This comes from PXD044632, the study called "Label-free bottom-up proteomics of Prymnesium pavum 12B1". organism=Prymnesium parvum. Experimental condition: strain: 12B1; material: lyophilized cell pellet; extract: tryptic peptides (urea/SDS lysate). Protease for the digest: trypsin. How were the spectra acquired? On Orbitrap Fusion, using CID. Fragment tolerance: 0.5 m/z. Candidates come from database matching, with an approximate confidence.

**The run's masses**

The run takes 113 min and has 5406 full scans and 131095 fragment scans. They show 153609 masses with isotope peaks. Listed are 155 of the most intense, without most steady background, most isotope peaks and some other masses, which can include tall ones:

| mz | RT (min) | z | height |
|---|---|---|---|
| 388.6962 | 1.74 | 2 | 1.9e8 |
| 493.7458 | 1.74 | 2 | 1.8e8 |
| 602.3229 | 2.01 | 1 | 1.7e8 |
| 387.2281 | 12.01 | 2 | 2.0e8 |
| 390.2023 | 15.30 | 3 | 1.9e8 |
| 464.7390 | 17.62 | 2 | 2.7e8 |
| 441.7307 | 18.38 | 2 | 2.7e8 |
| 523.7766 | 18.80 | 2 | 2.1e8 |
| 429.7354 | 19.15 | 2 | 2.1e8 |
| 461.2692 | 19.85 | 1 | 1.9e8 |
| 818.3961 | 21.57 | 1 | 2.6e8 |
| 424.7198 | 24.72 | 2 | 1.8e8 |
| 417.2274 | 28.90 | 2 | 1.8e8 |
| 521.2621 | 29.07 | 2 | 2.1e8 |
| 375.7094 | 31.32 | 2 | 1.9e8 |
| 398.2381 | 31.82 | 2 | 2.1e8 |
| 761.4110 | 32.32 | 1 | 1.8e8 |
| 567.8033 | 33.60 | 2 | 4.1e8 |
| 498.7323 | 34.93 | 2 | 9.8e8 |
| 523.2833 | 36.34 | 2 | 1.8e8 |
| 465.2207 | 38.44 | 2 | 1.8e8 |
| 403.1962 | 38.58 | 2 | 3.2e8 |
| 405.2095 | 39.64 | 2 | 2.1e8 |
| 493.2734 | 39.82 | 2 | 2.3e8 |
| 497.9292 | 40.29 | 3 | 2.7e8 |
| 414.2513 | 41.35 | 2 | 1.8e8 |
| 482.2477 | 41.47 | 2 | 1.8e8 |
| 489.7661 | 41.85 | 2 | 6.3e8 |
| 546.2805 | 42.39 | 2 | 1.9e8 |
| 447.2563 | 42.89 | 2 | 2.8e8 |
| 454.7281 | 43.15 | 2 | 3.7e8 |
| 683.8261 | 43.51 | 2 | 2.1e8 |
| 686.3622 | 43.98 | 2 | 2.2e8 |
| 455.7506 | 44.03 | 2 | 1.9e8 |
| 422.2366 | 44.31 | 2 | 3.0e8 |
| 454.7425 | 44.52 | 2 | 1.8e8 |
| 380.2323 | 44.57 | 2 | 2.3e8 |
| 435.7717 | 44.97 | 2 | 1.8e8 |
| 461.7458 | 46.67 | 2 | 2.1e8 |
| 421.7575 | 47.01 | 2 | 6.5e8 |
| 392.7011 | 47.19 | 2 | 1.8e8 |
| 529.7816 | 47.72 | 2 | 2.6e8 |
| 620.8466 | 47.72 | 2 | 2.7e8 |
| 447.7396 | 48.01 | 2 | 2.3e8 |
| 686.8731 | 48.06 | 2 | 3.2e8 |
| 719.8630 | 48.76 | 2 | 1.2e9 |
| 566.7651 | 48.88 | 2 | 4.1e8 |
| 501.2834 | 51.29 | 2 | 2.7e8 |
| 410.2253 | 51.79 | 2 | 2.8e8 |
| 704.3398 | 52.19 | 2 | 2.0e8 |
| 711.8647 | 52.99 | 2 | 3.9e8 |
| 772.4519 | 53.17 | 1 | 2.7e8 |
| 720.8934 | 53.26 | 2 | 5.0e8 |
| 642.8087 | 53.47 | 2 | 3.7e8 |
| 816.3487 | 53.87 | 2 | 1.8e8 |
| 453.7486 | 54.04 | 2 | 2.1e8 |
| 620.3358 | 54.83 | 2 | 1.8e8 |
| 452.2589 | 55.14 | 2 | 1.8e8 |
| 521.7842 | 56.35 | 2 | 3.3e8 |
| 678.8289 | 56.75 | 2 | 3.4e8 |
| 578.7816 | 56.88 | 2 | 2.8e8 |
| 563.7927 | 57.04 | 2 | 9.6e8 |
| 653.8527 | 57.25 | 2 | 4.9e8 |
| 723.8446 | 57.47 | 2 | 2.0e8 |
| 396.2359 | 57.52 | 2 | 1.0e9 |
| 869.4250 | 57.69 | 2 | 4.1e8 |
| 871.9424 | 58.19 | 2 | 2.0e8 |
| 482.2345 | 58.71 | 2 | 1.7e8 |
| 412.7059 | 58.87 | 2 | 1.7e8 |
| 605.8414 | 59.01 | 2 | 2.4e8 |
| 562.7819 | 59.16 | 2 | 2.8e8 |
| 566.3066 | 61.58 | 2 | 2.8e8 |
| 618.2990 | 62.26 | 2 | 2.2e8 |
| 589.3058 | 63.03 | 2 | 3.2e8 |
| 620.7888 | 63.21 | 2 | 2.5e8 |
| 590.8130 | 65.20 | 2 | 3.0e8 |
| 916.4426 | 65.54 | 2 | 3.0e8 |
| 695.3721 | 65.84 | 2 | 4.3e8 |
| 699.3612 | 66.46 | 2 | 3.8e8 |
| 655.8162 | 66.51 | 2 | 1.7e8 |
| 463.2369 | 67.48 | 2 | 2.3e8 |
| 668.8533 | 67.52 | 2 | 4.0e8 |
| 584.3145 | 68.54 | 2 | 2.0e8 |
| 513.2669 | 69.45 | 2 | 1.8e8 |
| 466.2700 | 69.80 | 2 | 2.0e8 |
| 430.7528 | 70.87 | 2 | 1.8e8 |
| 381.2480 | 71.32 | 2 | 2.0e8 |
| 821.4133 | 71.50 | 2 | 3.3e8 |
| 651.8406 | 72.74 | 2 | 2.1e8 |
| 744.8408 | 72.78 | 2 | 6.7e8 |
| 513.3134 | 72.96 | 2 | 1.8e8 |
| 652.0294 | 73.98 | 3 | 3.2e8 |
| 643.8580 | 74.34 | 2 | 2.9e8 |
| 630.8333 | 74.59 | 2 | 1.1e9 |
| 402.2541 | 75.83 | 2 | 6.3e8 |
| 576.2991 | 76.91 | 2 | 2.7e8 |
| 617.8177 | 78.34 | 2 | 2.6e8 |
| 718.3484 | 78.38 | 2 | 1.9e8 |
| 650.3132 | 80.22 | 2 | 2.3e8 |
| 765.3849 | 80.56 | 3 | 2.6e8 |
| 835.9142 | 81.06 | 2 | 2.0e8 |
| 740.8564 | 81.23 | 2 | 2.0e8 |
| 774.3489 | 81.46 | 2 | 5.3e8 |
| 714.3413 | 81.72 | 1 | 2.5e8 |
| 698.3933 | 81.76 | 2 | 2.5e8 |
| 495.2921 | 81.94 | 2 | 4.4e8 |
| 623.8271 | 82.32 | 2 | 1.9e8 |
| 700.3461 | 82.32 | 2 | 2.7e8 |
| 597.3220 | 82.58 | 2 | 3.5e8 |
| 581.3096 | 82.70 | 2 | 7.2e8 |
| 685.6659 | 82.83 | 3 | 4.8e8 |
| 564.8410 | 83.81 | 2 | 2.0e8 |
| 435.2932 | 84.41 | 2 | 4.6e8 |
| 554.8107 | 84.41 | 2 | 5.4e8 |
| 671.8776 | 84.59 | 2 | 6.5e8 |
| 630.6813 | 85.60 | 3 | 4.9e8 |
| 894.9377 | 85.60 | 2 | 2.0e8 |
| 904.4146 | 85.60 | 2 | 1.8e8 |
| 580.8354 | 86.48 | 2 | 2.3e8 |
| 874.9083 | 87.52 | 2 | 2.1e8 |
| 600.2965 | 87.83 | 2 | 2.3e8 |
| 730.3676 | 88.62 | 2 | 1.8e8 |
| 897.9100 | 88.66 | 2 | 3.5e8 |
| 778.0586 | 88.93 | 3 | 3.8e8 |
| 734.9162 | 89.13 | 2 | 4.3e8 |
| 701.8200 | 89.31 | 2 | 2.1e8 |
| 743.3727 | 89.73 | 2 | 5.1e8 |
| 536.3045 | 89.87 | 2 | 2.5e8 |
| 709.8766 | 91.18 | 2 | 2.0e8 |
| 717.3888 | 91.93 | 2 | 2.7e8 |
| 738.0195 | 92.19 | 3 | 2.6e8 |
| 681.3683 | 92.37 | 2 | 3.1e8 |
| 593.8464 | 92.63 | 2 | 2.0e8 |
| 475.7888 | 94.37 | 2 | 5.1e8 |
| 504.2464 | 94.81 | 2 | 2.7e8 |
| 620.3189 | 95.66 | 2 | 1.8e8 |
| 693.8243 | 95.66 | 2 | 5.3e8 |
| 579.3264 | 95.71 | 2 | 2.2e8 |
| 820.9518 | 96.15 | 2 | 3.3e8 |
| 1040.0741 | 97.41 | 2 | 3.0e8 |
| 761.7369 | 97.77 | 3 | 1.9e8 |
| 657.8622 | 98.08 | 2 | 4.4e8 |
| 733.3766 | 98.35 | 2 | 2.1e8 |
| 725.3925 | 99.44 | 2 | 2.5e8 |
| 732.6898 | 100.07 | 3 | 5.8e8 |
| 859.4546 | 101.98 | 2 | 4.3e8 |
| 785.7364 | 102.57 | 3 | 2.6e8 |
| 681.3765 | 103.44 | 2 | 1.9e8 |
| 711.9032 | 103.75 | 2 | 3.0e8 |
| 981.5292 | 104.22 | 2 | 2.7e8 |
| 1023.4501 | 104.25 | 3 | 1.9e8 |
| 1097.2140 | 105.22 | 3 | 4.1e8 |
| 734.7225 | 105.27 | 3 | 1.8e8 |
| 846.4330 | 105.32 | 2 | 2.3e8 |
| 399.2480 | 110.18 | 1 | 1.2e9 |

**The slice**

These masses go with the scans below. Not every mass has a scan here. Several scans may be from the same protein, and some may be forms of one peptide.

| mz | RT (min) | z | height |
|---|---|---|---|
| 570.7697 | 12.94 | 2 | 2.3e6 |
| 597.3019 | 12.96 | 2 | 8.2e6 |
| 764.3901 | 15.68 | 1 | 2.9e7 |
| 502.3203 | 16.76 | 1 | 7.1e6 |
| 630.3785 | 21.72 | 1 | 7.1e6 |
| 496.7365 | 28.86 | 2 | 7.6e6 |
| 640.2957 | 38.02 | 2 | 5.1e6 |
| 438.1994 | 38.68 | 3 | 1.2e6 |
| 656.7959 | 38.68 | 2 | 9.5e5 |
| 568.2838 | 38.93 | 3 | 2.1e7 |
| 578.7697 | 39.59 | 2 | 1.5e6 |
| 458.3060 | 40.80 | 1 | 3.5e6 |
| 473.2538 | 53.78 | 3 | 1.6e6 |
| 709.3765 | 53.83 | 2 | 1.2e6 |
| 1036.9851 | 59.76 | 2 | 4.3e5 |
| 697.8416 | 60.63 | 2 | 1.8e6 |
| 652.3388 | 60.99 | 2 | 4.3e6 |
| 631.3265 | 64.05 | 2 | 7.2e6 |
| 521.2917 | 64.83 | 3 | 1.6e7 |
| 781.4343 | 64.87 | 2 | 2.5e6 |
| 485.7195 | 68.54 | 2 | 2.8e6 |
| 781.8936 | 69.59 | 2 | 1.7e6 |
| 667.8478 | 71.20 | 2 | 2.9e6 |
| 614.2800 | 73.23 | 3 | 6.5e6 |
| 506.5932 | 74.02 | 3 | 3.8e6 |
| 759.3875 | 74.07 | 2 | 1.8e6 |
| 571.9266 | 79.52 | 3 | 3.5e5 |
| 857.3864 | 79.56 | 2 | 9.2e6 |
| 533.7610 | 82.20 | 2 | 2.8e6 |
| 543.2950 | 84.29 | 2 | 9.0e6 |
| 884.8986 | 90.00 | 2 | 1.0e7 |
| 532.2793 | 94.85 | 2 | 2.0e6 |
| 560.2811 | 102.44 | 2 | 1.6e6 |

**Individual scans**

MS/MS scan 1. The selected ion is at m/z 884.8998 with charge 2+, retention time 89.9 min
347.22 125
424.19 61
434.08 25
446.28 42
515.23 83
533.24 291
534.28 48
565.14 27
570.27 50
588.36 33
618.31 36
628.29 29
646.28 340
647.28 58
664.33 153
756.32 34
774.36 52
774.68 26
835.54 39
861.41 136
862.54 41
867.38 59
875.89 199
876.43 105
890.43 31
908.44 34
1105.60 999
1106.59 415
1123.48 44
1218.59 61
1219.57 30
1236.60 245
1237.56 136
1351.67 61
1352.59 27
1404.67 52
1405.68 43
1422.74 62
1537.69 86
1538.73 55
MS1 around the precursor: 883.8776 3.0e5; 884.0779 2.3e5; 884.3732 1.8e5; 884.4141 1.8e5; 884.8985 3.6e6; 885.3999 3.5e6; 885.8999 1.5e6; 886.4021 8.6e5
Potential peptides: {"VGTC[Carbamidomethyl]DMPFSQLSVDGR": "confident"}
Annotation:
mz,ion
347.22,y3
446.28,y4
515.23,b5-H2O
533.24,b5 or y5
628.29,y6-H2O
646.28,b6-H2O or y6
664.33,b6
774.36,y7
835.54,y15 2+
861.41,y8
862.54,y8 isotope
875.89,precursor-H2O 2+
890.43,b8-H2O
908.44,b8
1105.60,y10
1106.59,y10 isotope
1123.48,b10
1236.60,y11 or b11
1351.67,y12
1352.59,y12 isotope
1404.67,b13-H2O
1422.74,b13
1537.69,b14
1538.73,b14 isotope

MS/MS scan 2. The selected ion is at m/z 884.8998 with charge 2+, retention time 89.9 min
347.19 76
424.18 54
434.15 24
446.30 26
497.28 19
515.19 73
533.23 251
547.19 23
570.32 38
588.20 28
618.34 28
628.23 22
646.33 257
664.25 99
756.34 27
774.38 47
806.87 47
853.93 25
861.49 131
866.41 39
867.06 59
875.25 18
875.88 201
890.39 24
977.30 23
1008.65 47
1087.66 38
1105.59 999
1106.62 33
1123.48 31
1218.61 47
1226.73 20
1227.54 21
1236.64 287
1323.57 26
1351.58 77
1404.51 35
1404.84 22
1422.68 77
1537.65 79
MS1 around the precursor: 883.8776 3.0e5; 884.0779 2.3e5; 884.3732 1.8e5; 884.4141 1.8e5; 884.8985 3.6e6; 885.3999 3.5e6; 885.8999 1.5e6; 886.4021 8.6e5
Same precursor as scan 1 and at about the same time. The peaks in common include scan 1's b13, b14, y3, y4, y7, y8, y10 and y12.
Potential peptides: {"VGTC[Carbamidomethyl]DMPFSQLSVDGR": "confident"}
Annotation:
mz,ion
347.19,y3
446.30,y4
533.23,b5 or y5
646.33,y6
664.25,b6
774.38,y7
806.87,y14 2+
861.49,y8
875.88,precursor-H2O 2+
890.39,b8-H2O
977.30,b9-H2O
1008.65,y9
1087.66,y10-H2O
1105.59,y10
1106.62,y10 isotope
1123.48,b10
1236.64,y11
1323.57,b12
1351.58,y12
1404.51,b13-H2O
1422.68,b13
1537.65,b14

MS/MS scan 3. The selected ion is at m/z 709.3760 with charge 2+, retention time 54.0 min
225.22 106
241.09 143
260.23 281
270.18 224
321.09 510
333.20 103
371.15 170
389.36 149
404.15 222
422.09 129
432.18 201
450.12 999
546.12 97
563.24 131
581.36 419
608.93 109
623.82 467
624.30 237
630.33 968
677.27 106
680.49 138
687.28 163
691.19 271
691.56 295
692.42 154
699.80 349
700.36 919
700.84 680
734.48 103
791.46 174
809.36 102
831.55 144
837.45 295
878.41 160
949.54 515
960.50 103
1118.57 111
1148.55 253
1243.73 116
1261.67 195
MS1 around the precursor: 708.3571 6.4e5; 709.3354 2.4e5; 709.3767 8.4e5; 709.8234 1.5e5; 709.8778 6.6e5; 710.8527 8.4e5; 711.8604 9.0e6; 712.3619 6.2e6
Potential peptides: {"RIPNAGVETFTGR": "confident"}
Annotation:
mz,ion
270.18,b2
333.20,y3
563.24,y5-H2O
581.36,y5
700.36,precursor-H2O 2+
791.46,y7-H2O
809.36,y7
837.45,b8
1148.55,y11
1243.73,b12
1261.67,y12

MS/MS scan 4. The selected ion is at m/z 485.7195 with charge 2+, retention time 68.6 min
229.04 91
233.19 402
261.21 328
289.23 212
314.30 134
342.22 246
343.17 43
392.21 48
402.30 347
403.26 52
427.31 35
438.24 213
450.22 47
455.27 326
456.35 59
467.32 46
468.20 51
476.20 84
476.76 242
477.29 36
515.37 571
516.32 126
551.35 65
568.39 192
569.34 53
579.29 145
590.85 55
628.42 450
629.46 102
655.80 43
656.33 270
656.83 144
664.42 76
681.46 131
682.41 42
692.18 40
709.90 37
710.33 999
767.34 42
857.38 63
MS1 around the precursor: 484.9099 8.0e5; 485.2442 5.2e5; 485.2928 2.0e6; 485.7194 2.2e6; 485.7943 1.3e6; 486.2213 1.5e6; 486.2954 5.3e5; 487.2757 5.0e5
Potential peptides: {"LFMEMDGK": "confident"}
Annotation:
mz,ion
233.19,a2
261.21,b2
392.21,b3
450.22,y4
476.76,precursor-H2O 2+
579.29,y5
692.18,y6-H2O
710.33,y6
767.34,b6
857.38,y7

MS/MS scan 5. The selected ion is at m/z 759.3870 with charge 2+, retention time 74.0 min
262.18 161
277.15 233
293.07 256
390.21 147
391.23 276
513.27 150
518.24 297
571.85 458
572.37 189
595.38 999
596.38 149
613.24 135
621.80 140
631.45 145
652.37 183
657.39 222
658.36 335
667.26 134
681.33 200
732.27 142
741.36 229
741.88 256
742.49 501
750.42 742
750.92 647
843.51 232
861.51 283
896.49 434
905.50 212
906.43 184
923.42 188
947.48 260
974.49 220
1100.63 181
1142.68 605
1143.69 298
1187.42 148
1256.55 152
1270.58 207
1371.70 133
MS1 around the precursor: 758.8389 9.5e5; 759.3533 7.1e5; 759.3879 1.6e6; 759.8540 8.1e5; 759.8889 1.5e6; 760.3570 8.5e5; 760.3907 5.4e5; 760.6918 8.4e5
Potential peptides: {"GVFNEQTFPHITK": "confident"}
Annotation:
mz,ion
390.21,a4
595.38,y5
596.38,y5 isotope
657.39,b6-H2O
658.36,b6-NH3
681.33,y11 2+
742.49,y6
750.42,precursor-H2O 2+
843.51,y7
905.50,b8-H2O
923.42,b8
1100.63,y9
1270.58,b11
1371.70,b12

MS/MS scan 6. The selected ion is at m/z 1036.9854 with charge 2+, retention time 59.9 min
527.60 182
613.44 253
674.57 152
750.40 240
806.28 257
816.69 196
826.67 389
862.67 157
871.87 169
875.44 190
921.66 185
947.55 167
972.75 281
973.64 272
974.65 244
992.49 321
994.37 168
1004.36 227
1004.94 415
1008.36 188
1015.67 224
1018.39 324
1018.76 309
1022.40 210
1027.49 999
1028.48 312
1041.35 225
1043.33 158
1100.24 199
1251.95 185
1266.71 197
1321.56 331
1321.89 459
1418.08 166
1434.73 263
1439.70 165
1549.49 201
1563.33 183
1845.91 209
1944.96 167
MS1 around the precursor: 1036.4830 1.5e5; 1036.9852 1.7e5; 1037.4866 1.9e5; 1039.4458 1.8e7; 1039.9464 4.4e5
Potential peptides: {"HANVTDLGLENAGVEM[Oxidation]SGNK at M+1": "probable"}
Annotation:
mz,ion
875.44,y17 2+
921.66,b9
1004.36,y10-H2O
1022.40,y10
1027.49,precursor-H2O 2+
1321.89,y13
1434.73,y14
1549.49,y15
1845.91,y18-H2O

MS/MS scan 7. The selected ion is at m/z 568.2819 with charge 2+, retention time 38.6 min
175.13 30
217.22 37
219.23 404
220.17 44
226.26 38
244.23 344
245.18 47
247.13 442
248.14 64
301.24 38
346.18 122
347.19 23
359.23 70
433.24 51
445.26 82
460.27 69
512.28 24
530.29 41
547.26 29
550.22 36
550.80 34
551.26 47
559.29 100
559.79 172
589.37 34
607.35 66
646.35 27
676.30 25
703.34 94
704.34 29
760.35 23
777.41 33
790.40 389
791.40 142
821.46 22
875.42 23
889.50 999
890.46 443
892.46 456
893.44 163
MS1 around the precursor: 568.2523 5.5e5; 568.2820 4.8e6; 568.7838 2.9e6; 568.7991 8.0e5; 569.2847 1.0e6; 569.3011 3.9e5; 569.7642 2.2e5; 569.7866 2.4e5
Potential peptides: {"FVVSNETDPK": "confident"}
Annotation:
mz,ion
219.23,a2
226.26,y2-H2O
244.23,y2
247.13,b2
346.18,b3
359.23,y3
433.24,b4
445.26,y8 2+
460.27,y4
530.29,b5-NH3
547.26,b5
559.29,precursor-H2O 2+
589.37,y5
676.30,b6
703.34,y6
704.34,y6 isotope
760.35,b7-NH3
777.41,b7
790.40,y7
791.40,y7 isotope
875.42,b8-NH3
889.50,y8
890.46,y8 isotope
892.46,b8
893.44,b8 isotope

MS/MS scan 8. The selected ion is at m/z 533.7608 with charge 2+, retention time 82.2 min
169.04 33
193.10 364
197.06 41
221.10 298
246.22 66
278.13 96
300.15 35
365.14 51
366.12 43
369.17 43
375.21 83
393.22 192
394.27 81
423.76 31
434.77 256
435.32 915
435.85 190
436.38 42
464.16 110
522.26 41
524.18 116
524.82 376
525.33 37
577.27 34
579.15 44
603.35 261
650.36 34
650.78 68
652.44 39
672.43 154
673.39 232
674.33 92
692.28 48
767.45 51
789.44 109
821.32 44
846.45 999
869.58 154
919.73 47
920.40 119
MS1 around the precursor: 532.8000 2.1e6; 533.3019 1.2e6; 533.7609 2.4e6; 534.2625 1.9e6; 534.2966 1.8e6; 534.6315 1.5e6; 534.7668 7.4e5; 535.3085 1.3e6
Potential peptides: {"GYGWDIEVK": "confident"}
Annotation:
mz,ion
193.10,a2
221.10,b2
246.22,y2
278.13,b3
375.21,y3
423.76,y7 2+
464.16,b4
524.82,precursor-H2O 2+
579.15,b5
603.35,y5
692.28,b6
789.44,y6
821.32,b7
846.45,y7
920.40,b8

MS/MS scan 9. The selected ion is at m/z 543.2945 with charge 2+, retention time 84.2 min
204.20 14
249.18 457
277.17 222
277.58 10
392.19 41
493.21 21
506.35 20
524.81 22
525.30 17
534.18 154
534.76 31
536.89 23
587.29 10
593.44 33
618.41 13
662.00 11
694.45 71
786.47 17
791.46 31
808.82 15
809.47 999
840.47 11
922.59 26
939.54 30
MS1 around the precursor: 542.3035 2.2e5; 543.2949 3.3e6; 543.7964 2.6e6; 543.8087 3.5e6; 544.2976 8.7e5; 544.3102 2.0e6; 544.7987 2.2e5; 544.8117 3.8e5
Potential peptides: {"YIDTSFLVK": "confident"}
Annotation:
mz,ion
249.18,a2
277.17,b2
392.19,b3
493.21,b4
506.35,y4
534.18,precursor-H2O 2+
593.44,y5
694.45,y6
791.46,y7-H2O
809.47,y7
840.47,b7
922.59,y8
939.54,b8

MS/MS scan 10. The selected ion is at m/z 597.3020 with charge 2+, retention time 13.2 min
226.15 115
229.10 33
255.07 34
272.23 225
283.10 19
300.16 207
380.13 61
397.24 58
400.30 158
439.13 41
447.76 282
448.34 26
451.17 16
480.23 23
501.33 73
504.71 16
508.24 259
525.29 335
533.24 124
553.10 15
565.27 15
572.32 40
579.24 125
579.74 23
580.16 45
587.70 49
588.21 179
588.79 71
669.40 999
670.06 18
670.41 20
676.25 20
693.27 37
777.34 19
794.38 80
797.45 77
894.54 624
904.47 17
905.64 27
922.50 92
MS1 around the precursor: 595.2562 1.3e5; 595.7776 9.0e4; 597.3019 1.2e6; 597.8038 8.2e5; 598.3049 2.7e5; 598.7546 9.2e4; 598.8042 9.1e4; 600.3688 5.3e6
Potential peptides: {"AGGNPQPATQPR": "confident"}
Annotation:
mz,ion
272.23,y2
283.10,b4-NH3
300.16,b4
380.13,b5-NH3
397.24,b5
400.30,y3
447.76,y8 2+
501.33,y4
508.24,b6-NH3
525.29,b6
533.24,y10 2+
572.32,y5
588.21,precursor-H2O 2+
669.40,y6
693.27,b8
794.38,b9
797.45,y7
894.54,y8
904.47,b10-H2O
922.50,b10

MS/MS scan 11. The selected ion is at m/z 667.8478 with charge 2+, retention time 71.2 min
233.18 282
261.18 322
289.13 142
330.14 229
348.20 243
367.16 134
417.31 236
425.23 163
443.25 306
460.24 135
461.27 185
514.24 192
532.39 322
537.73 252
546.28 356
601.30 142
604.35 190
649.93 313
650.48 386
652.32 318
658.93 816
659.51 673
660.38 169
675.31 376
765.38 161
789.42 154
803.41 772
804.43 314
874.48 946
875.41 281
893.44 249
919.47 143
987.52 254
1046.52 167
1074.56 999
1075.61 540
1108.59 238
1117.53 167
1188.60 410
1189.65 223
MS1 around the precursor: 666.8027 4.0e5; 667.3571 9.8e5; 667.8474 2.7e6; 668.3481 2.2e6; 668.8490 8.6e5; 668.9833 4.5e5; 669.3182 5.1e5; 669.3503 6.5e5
Potential peptides: {"LFSLAQEEQAAK": "confident"}
Annotation:
mz,ion
233.18,a2
261.18,b2
289.13,y3
330.14,b3-H2O
348.20,b3
417.31,y4
443.25,b4-H2O
461.27,b4
514.24,b5-H2O
532.39,b5
537.73,y10 2+
546.28,y5
658.93,precursor-H2O 2+
675.31,y6
789.42,b7
803.41,y7
804.43,y7 isotope
874.48,y8
875.41,y8 isotope
987.52,y9
1046.52,b9
1074.56,y10
1075.61,y10 isotope
1117.53,b10
1188.60,b11
1189.65,b11 isotope

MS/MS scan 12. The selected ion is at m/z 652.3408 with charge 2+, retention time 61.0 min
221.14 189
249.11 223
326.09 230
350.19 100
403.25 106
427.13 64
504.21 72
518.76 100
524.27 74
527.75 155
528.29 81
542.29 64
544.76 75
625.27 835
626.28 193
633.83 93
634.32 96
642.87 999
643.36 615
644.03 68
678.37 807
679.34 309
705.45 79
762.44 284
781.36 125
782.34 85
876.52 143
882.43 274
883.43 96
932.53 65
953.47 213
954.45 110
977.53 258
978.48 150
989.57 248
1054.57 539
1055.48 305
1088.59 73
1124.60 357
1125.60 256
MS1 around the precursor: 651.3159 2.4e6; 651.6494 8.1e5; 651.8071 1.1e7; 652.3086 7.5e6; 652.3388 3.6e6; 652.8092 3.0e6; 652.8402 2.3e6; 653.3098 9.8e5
Potential peptides: {"NTVGGIGGTC[Carbamidomethyl]VLR": "probable"}
Annotation:
mz,ion
524.27,b6-H2O
542.29,b6
544.76,y11 2+
642.87,precursor-H2O 2+
705.45,y6
762.44,y7
932.53,y9
989.57,y10
1088.59,y11

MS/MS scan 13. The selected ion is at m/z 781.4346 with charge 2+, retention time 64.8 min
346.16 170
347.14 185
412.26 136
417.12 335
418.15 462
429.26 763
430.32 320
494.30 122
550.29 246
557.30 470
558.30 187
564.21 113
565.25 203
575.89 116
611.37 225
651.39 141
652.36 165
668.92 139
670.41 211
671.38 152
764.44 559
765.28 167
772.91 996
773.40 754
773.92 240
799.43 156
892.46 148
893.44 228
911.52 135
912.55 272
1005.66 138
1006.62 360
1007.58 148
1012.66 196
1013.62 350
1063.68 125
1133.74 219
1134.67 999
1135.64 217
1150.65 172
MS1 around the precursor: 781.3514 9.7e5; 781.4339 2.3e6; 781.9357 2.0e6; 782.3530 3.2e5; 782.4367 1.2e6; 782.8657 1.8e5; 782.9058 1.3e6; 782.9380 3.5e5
Potential peptides: {"LLDAHTIQIGAPANK": "probable"}
Annotation:
mz,ion
412.26,y4-NH3
429.26,y4
550.29,b5
557.30,y6
558.30,y6 isotope
651.39,b6
652.36,y7-H2O
670.41,y7
764.44,b7
765.28,b7 isotope
772.91,precursor-H2O 2+
773.40,precursor-NH3 2+
892.46,b8
911.52,y9
1005.66,b9
1012.66,y10
1133.74,b11

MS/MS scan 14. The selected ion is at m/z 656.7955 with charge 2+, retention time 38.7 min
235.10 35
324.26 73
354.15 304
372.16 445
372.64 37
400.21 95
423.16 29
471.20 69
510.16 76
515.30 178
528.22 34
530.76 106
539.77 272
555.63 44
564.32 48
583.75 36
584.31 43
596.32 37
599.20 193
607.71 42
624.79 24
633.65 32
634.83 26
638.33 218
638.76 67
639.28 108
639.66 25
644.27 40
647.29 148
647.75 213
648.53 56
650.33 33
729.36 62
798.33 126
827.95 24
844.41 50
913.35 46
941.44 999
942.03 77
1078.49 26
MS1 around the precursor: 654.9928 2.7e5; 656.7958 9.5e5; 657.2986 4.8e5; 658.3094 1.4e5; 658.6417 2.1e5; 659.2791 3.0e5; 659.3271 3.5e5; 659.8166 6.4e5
Potential peptides: {"SFHPDVDDRQP": "confident"}
Annotation:
mz,ion
235.10,b2
354.15,b3-H2O
372.16,b3
400.21,y3
471.20,y8 2+
515.30,y4
530.76,y9-H2O 2+
539.77,y9 2+
584.31,b5
599.20,b10 2+
647.75,precursor-H2O 2+
729.36,y6
798.33,b7
844.41,y7
913.35,b8
941.44,y8
1078.49,y9

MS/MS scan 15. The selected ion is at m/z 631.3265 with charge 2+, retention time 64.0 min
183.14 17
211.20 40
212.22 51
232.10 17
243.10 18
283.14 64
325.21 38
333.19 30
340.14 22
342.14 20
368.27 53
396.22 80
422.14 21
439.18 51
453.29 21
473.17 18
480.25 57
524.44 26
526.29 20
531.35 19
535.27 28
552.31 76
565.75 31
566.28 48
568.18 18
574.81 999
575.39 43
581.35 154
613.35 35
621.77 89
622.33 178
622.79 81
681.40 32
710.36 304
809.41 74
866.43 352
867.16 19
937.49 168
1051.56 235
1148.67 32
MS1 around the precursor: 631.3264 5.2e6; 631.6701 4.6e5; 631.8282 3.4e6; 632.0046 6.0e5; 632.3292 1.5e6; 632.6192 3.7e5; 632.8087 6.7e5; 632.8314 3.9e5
Against scan 3, the neutral mass is about 156.10 Da lighter. Recurring here: scan 3's y3, y5, y7 and y11. Moved by the same mass: that scan's b8 to 681.40 (b7 here).
Potential peptides: {"IPNAGVETFTGR": "confident"}
Annotation:
mz,ion
183.14,a2
211.20,b2
232.10,y2
325.21,b3
333.19,y3
368.27,a4
396.22,b4
453.29,b5
480.25,y4
535.27,b6-NH3
552.31,b6
565.75,y11-H2O 2+
574.81,y11 2+
581.35,y5
622.33,precursor-H2O 2+
681.40,b7
710.36,y6
809.41,y7
866.43,y8
937.49,y9
1051.56,y10
1148.67,y11

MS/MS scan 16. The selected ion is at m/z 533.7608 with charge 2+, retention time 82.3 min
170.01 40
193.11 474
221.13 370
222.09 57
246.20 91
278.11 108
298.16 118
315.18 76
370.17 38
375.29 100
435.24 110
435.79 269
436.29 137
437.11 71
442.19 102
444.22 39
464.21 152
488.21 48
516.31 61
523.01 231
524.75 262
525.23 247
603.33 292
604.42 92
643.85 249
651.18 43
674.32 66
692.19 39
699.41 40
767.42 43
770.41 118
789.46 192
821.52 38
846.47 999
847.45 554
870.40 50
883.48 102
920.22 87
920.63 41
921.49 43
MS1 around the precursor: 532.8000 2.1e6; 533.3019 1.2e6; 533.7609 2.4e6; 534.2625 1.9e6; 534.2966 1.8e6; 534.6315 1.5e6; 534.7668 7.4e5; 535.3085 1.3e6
The same precursor as scan 8 and at about the same time. The peaks in common include scan 8's b4, b6, b7, y2, y3, y5, y6 and y7.
Potential peptides: {"GYGWDIEVK": "confident"}
Annotation:
mz,ion
193.11,a2
221.13,b2
246.20,y2
278.11,b3
375.29,y3
464.21,b4
488.21,y4
524.75,precursor-H2O 2+
603.33,y5
604.42,y5 isotope
674.32,b6-H2O
692.19,b6
789.46,y6
821.52,b7
846.47,y7
847.45,y7 isotope

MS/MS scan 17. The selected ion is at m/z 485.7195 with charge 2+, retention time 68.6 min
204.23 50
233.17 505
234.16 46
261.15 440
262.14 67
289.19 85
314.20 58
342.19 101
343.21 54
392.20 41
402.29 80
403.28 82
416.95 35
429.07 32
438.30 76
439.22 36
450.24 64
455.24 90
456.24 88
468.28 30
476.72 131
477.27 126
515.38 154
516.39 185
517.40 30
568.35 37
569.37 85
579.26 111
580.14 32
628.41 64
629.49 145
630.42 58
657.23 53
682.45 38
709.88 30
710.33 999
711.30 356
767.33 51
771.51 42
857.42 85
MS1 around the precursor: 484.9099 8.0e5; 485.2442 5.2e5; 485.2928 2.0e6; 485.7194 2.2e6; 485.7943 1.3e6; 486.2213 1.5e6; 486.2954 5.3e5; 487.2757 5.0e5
Same precursor as scan 4 and at about the same time. The peaks in common include scan 4's b2, b3, b6, y4, y5, y6 and y7.
Potential peptides: {"LFMEMDGK": "confident"}
Annotation:
mz,ion
204.23,y2
233.17,a2
261.15,b2
392.20,b3
450.24,y4
476.72,precursor-H2O 2+
579.26,y5
580.14,y5 isotope
710.33,y6
711.30,y6 isotope
767.33,b6
857.42,y7

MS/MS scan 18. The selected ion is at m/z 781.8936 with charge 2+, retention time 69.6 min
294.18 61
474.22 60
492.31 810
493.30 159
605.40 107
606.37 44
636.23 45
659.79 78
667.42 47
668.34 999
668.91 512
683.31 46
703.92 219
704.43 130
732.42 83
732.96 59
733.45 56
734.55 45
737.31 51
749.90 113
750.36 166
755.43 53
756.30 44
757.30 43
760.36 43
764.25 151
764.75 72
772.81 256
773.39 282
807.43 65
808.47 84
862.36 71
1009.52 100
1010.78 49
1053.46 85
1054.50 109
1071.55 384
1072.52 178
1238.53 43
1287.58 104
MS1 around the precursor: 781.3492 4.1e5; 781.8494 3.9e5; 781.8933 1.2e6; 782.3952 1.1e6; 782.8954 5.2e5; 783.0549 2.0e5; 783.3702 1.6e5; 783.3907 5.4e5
Potential peptides: {"VGAPTQM[Oxidation]EQLPTFK": "confident"}
Annotation:
mz,ion
294.18,y2
474.22,y4-H2O
492.31,y4
493.30,y4 isotope
605.40,y5
606.37,y5 isotope
668.34,y11 2+
683.31,b7-H2O
703.92,y12 2+
732.42,y13 2+
733.45,y6
772.81,precursor-H2O 2+
862.36,y7
1009.52,y8
1053.46,b10-H2O
1054.50,b10-NH3
1071.55,b10
1072.52,b10 isotope
1238.53,y10

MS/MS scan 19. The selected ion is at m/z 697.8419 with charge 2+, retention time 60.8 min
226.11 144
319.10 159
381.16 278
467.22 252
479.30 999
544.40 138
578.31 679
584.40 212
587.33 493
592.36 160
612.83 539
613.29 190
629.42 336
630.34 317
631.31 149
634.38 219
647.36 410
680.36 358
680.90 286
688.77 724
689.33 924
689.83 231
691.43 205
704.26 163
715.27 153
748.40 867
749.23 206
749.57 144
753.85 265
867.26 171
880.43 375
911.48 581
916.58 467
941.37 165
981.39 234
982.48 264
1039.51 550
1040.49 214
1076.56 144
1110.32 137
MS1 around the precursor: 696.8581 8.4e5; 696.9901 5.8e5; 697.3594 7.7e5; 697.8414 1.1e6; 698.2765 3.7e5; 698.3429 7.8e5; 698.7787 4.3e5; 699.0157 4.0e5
Potential peptides: {"AVGQGAYGLVC[Carbamidomethyl]SGR": "confident"}
Annotation:
mz,ion
319.10,y3
467.22,b6-NH3
479.30,y4
578.31,y5
584.40,y11 2+
612.83,y12 2+
629.42,b7-H2O
647.36,b7
689.33,precursor-H2O 2+
691.43,y6
704.26,b8
748.40,y7
749.23,y7 isotope
911.48,y8
916.58,b10
982.48,y9
1039.51,y10
1040.49,y10 isotope
1076.56,b11

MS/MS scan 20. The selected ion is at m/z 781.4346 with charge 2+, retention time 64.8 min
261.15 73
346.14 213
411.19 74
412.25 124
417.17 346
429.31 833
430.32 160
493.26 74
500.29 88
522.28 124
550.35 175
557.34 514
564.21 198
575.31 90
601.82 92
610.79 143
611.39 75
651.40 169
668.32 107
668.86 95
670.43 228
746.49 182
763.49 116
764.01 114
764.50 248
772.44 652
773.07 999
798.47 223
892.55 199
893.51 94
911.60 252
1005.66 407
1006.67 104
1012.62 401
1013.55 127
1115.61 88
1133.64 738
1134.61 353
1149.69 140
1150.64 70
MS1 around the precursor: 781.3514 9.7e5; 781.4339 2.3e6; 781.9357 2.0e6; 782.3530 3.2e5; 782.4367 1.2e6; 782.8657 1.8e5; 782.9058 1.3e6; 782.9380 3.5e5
The same precursor as scan 13 and at about the same time. The peaks in common include scan 13's b8, b9, b11, y4, y6, y7, y9 and y10.
Potential peptides: {"LLDAHTIQIGAPANK": "confident"}
Annotation:
mz,ion
261.15,y2
411.19,y4-H2O
412.25,y4-NH3
429.31,y4
430.32,y4 isotope
500.29,y5
522.28,a5
550.35,b5
557.34,y6
575.31,y11 2+
610.79,y12 2+
651.40,b6
668.32,y13 2+
670.43,y7
746.49,b7-H2O
764.50,b7
772.44,precursor-H2O 2+
798.47,y8
892.55,b8
893.51,b8 isotope
911.60,y9
1005.66,b9
1006.67,b9 isotope
1012.62,y10
1013.55,y10 isotope
1115.61,b11-H2O
1133.64,b11
1134.61,b11 isotope
1149.69,y11
1150.64,y11 isotope

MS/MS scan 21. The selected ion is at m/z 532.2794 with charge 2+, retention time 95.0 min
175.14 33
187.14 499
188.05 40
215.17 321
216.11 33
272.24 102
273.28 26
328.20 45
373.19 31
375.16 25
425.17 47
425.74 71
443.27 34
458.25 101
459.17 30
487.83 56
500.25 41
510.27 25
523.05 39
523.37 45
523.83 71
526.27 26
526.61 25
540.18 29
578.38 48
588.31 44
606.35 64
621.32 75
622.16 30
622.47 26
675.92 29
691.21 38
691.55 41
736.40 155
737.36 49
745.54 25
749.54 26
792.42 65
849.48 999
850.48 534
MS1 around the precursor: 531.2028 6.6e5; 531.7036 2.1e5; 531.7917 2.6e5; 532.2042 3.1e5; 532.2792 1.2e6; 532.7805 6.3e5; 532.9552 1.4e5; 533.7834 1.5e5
Potential peptides: {"TILDYWPR": "confident"}
Annotation:
mz,ion
175.14,y1
187.14,a2
215.17,b2
272.24,y2
328.20,b3
443.27,b4
458.25,y3
459.17,y3 isotope
523.37,precursor-H2O 2+
578.38,a5
588.31,b5-H2O
606.35,b5
621.32,y4
622.16,y4 isotope
736.40,y5
737.36,y5 isotope
792.42,b6
849.48,y6
850.48,y6 isotope

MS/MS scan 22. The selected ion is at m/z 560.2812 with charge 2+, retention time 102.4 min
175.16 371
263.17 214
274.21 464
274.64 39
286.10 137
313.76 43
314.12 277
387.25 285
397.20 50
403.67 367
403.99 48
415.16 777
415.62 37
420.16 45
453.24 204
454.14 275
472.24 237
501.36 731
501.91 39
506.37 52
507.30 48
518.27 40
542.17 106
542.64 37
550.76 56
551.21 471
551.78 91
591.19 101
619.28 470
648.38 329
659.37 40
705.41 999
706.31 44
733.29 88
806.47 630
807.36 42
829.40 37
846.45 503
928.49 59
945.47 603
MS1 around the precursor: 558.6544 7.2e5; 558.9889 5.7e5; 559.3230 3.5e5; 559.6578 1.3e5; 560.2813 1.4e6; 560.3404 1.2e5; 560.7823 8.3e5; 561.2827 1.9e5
Potential peptides: {"C[Pyro-carbamidomethyl]AVTGFNLVR": "likely"}
Annotation:
mz,ion
175.16,y1
274.21,y2
286.10,a3
314.12,b3
387.25,y3
397.20,b4-H2O
403.67,y7 2+
415.16,b4
453.24,y8 2+
454.14,b5-H2O
472.24,b5
501.36,y4
551.21,precursor-H2O 2+
591.19,a6
619.28,b6
648.38,y5
705.41,y6
706.31,y6 isotope
733.29,b7
806.47,y7
807.36,y7 isotope
829.40,b8-NH3
846.45,b8
928.49,b9-NH3
945.47,b9

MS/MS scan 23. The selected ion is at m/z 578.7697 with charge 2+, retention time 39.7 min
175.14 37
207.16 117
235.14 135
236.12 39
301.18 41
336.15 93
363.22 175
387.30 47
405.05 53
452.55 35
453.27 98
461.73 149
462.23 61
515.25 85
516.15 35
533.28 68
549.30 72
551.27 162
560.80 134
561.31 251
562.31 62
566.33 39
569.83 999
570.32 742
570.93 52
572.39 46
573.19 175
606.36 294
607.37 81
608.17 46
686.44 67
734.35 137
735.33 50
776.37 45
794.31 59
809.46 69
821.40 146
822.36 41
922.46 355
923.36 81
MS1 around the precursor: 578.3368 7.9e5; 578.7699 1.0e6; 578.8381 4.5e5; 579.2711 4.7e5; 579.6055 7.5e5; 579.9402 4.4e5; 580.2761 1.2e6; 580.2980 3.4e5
Potential peptides: {"YATSQGWSTR": "confident"}
Annotation:
mz,ion
175.14,y1
207.16,a2
235.14,b2
336.15,b3
363.22,y3
405.05,b4-H2O
461.73,y8 2+
533.28,b5-H2O
549.30,y4
551.27,b5
569.83,precursor-H2O 2+
606.36,y5
607.37,y5 isotope
734.35,y6
735.33,y6 isotope
776.37,b7-H2O
794.31,b7
821.40,y7
822.36,y7 isotope
922.46,y8
923.36,y8 isotope

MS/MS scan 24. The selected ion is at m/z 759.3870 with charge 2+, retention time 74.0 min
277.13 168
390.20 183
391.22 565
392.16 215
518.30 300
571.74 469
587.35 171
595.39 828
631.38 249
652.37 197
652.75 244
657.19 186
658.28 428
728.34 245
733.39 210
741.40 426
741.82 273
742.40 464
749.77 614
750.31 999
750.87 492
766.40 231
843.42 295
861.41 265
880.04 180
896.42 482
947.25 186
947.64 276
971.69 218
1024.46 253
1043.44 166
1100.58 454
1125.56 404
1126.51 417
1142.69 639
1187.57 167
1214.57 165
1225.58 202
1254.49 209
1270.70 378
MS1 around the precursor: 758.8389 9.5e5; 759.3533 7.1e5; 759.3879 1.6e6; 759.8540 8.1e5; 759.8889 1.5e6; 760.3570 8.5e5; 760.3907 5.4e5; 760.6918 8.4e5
The same precursor as scan 5 and at about the same time. The peaks in common include scan 5's b11, y5, y6, y7 and y9.
Potential peptides: {"GVFNEQTFPHITK": "confident"}
Annotation:
mz,ion
390.20,a4
595.39,y5
658.28,b6-NH3
742.40,y6
750.31,precursor-H2O 2+
843.42,y7
971.69,y8
1100.58,y9
1214.57,y10
1270.70,b11

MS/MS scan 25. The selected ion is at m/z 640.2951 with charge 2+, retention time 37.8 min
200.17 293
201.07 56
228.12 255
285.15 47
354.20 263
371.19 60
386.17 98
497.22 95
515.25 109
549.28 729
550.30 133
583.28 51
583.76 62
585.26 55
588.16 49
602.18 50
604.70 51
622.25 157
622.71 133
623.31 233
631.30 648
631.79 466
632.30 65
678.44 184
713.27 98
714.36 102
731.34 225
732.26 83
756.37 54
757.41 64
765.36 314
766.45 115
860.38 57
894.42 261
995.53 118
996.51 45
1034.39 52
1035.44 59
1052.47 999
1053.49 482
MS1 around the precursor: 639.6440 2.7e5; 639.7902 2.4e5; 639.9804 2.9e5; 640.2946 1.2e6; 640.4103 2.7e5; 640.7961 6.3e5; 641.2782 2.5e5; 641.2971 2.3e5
Potential peptides: {"NIGTESEPNYR": "confident"}
Annotation:
mz,ion
200.17,a2
228.12,b2
285.15,b3
386.17,b4
497.22,b5-H2O
515.25,b5
549.28,y4
550.30,y4 isotope
583.76,y10 2+
585.26,b6-NH3
602.18,b6
631.30,precursor-H2O 2+
678.44,y5
713.27,b7-H2O
714.36,b7-NH3
731.34,b7
732.26,b7 isotope
765.36,y6
766.45,y6 isotope
894.42,y7
995.53,y8
996.51,y8 isotope
1034.39,y9-H2O
1035.44,y9-NH3
1052.47,y9
1053.49,y9 isotope

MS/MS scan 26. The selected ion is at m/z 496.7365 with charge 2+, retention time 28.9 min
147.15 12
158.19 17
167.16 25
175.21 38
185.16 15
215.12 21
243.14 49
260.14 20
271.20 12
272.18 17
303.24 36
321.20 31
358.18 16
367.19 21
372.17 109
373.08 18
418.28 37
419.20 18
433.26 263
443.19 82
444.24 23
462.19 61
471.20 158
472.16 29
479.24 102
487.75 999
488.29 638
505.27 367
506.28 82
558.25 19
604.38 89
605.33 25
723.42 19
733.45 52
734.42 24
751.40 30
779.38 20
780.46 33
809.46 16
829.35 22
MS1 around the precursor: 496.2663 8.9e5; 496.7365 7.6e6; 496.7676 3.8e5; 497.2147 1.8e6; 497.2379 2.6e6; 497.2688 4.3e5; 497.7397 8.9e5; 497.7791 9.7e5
Potential peptides: {"QMEVSDGVK": "confident"}
Annotation:
mz,ion
147.15,y1
243.14,b2-NH3
260.14,b2
303.24,y3
367.19,y7 2+
372.17,b3-NH3
373.08,b3-NH3 isotope
418.28,y4
471.20,b4-NH3
472.16,b4-NH3 isotope
487.75,precursor-H2O 2+
505.27,y5
506.28,y5 isotope
604.38,y6
605.33,y6 isotope
733.45,y7
734.42,y7 isotope
829.35,b8-NH3

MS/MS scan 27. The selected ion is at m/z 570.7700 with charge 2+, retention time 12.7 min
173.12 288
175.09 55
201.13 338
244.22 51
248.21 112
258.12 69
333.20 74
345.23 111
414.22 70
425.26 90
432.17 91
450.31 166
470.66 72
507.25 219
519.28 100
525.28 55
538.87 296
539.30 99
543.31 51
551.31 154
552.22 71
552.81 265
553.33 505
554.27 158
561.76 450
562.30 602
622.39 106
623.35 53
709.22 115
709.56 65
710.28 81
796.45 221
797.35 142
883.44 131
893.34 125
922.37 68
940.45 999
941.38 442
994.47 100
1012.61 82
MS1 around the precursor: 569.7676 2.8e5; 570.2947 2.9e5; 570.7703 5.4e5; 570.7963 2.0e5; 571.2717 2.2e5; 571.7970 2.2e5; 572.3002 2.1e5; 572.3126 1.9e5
Potential peptides: {"SLGSSSATSDTK": "confident"}
Annotation:
mz,ion
173.12,a2
201.13,b2
248.21,y2
258.12,b3
345.23,b4
414.22,b5-H2O
432.17,b5
450.31,y4
470.66,y10 2+
519.28,b6
551.31,y5
552.22,y5 isotope
561.76,precursor-H2O 2+
622.39,y6
623.35,y6 isotope
709.56,y7
796.45,y8
797.35,y8 isotope
883.44,y9
893.34,b10
922.37,y10-H2O
940.45,y10
941.38,y10 isotope
994.47,b11

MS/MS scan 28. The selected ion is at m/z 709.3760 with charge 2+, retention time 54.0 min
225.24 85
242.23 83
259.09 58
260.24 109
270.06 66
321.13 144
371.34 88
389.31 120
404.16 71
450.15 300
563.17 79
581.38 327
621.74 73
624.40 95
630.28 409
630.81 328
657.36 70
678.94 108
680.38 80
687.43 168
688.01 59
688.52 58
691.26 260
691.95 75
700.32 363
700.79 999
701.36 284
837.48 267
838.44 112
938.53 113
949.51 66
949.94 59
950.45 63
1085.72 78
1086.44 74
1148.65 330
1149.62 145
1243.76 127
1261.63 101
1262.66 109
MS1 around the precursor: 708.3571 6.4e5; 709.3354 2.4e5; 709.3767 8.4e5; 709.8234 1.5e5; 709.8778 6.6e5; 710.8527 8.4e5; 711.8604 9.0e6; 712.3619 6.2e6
Same precursor as scan 3 and at about the same time. Shared peaks include that scan's b8, b12, y5, y11 and y12.
Potential peptides: {"RIPNAGVETFTGR": "confident"}
Annotation:
mz,ion
242.23,a2
581.38,y5
680.38,a7
700.79,precursor-H2O 2+
837.48,b8
838.44,b8 isotope
938.53,b9
1085.72,b10
1148.65,y11
1149.62,y11 isotope
1243.76,b12
1261.63,y12

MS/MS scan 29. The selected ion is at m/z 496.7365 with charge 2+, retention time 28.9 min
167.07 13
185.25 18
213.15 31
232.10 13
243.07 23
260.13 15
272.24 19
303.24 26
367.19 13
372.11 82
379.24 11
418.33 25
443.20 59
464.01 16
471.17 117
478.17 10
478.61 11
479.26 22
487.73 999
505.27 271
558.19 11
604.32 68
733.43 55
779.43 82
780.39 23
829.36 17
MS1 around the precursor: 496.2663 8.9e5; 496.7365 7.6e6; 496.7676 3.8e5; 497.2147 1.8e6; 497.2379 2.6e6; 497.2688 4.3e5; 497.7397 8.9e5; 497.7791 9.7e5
The same precursor as scan 26 and at about the same time. Recurring here: scan 26's b2, y3, y4, y5, y6 and y7.
Potential peptides: {"QMEVSDGVK": "confident"}
Annotation:
mz,ion
232.10,a2
243.07,b2-NH3
260.13,b2
303.24,y3
372.11,b3-NH3
418.33,y4
471.17,b4-NH3
487.73,precursor-H2O 2+
505.27,y5
604.32,y6
733.43,y7

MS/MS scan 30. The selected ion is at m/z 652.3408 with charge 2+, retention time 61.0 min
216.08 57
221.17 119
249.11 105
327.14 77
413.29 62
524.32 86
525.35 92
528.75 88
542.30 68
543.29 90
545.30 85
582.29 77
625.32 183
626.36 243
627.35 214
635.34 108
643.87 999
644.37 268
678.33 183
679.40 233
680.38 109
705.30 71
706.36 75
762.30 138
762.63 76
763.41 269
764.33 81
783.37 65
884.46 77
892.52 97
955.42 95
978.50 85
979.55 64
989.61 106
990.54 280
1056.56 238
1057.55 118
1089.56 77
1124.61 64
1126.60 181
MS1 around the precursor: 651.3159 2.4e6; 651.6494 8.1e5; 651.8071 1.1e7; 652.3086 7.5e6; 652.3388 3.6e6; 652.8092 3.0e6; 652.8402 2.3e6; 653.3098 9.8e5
Same precursor as scan 12 and at about the same time. The peaks in common include scan 12's b6, y6, y7 and y10.
Potential peptides: {"NTVGGIGGTC[Carbamidomethyl]VLR": "probable"}
Annotation:
mz,ion
216.08,b2
524.32,b6-H2O
525.35,b6-NH3
542.30,b6
545.30,y11 2+
582.29,b7-NH3
705.30,y6
762.30,y7
989.61,y10

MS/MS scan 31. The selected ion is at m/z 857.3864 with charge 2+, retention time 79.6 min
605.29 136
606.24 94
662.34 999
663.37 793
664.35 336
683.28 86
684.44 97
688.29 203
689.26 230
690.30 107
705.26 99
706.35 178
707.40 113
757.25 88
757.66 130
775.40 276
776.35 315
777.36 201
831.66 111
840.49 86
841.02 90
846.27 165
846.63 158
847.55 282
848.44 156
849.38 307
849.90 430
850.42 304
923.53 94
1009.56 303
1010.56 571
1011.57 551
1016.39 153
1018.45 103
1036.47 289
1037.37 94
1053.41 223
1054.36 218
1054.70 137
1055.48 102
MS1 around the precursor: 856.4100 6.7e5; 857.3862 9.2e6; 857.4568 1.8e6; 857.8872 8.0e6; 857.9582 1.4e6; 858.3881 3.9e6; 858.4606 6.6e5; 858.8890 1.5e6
Potential peptides: {"TTC[Carbamidomethyl]DNIYAIGDVTDR": "probable"}
Annotation:
mz,ion
605.29,y5
662.34,y6
688.29,b6-NH3
705.26,b6
775.40,y7
1009.56,y9

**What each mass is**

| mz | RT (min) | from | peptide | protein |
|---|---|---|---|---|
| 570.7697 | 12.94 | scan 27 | SLGSSSATSDTK | Cytochrome b561 domain-containing protein (A0AB34K2Y7) |
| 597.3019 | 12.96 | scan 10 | AGGNPQPATQPR | Serine/threonine protein phosphatase 2A regulatory subunit (A0AB34K0Q9) |
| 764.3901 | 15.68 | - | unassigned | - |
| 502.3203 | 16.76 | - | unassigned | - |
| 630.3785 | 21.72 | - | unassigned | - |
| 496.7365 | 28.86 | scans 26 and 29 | QMEVSDGVK | Glutathione-disulfide reductase (A0AB34J089) |
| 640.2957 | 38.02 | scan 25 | NIGTESEPNYR | Cytochrome b561 domain-containing protein (A0AB34K2Y7) |
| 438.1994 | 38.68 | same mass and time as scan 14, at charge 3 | SFHPDVDDRQP | Mitogen-activated protein kinase (A0AB34IWJ5) |
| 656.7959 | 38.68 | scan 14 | SFHPDVDDRQP | Mitogen-activated protein kinase (A0AB34IWJ5) |
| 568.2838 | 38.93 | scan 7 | FVVSNETDPK | Serine/threonine protein phosphatase 2A regulatory subunit (A0AB34K0Q9) |
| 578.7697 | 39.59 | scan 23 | YATSQGWSTR | Prokaryotic-type class I peptide chain release factors domain-containing protein (A0AB34IWN1) |
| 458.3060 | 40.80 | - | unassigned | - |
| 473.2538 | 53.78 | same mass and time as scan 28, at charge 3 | RIPNAGVETFTGR | Glutathione-disulfide reductase (A0AB34J089) |
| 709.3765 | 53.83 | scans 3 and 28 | RIPNAGVETFTGR | Glutathione-disulfide reductase (A0AB34J089) |
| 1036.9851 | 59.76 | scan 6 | HANVTDLGLENAGVEM[Oxidation]SGNK at M+1 | Glutathione-disulfide reductase (A0AB34J089) |
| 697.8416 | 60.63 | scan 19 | AVGQGAYGLVC[Carbamidomethyl]SGR | Mitogen-activated protein kinase (A0AB34IWJ5) |
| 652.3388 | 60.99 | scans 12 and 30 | NTVGGIGGTC[Carbamidomethyl]VLR | Glutathione-disulfide reductase (A0AB34J089) |
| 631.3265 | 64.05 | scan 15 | IPNAGVETFTGR | Glutathione-disulfide reductase (A0AB34J089) |
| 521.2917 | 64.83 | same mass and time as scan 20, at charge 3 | LLDAHTIQIGAPANK | Glutathione-disulfide reductase (A0AB34J089) |
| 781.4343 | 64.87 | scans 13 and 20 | LLDAHTIQIGAPANK | Glutathione-disulfide reductase (A0AB34J089) |
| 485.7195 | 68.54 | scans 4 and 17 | LFMEMDGK | Serine/threonine protein phosphatase 2A regulatory subunit (A0AB34K0Q9) |
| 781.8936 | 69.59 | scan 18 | VGAPTQM[Oxidation]EQLPTFK | Serine/threonine protein phosphatase 2A regulatory subunit (A0AB34K0Q9) |
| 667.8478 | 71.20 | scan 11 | LFSLAQEEQAAK | Prokaryotic-type class I peptide chain release factors domain-containing protein (A0AB34IWN1) |
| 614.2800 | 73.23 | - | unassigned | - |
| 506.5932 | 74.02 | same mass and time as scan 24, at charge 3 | GVFNEQTFPHITK | Serine/threonine protein phosphatase 2A regulatory subunit (A0AB34K0Q9) |
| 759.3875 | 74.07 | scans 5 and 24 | GVFNEQTFPHITK | Serine/threonine protein phosphatase 2A regulatory subunit (A0AB34K0Q9) |
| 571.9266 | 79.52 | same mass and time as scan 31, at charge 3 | TTC[Carbamidomethyl]DNIYAIGDVTDR | Glutathione-disulfide reductase (A0AB34J089) |
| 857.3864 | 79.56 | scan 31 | TTC[Carbamidomethyl]DNIYAIGDVTDR | Glutathione-disulfide reductase (A0AB34J089) |
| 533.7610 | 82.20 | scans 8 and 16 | GYGWDIEVK | Glutathione-disulfide reductase (A0AB34J089) |
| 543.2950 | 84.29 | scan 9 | YIDTSFLVK | Serine/threonine protein phosphatase 2A regulatory subunit (A0AB34K0Q9) |
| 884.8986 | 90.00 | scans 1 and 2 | VGTC[Carbamidomethyl]DMPFSQLSVDGR | Glutathione-disulfide reductase (A0AB34J089) |
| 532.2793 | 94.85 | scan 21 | TILDYWPR | Serine/threonine protein phosphatase 2A regulatory subunit (A0AB34K0Q9) |
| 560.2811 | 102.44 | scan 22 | C[Pyro-carbamidomethyl]AVTGFNLVR (uncertain) | Cytochrome b561 domain-containing protein (A0AB34K2Y7), if the peptide is right |

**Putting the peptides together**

- Scans 1, 2, 3, 6, 8, 12, 13, 15, 16, 20, 26, 28, 29, 30 and 31: 9 peptides of Glutathione-disulfide reductase (AB1Y20_006592, A0AB34J089). These scans cover residues 32-47, 53-65, 88-96, 122-134, 137-151, 240-248, 293-312 and 321-335 of its 498 residues.
- Scans 4, 5, 7, 9, 10, 17, 18, 21 and 24: 7 peptides of Serine/threonine protein phosphatase 2A regulatory subunit (AB1Y20_015384, A0AB34K0Q9). These scans cover residues 40-51, 70-83, 134-146, 193-202, 207-215, 337-344 and 445-452 of its 556 residues.
- Scans 11 and 23: 2 peptides of Prokaryotic-type class I peptide chain release factors domain-containing protein (AB1Y20_004506, A0AB34IWN1). These scans cover residues 192-201 and 331-342 of its 413 residues.
- Scans 14 and 19: 2 peptides of Mitogen-activated protein kinase (AB1Y20_007228, A0AB34IWJ5). These scans cover residues 44-57 and 371-381 of its 381 residues.
- Scans 25 and 27: 2 peptides of Cytochrome b561 domain-containing protein (AB1Y20_010067, A0AB34K2Y7). These scans cover residues 133-143 and 930-941 of its 950 residues. Scan 22 may belong here too.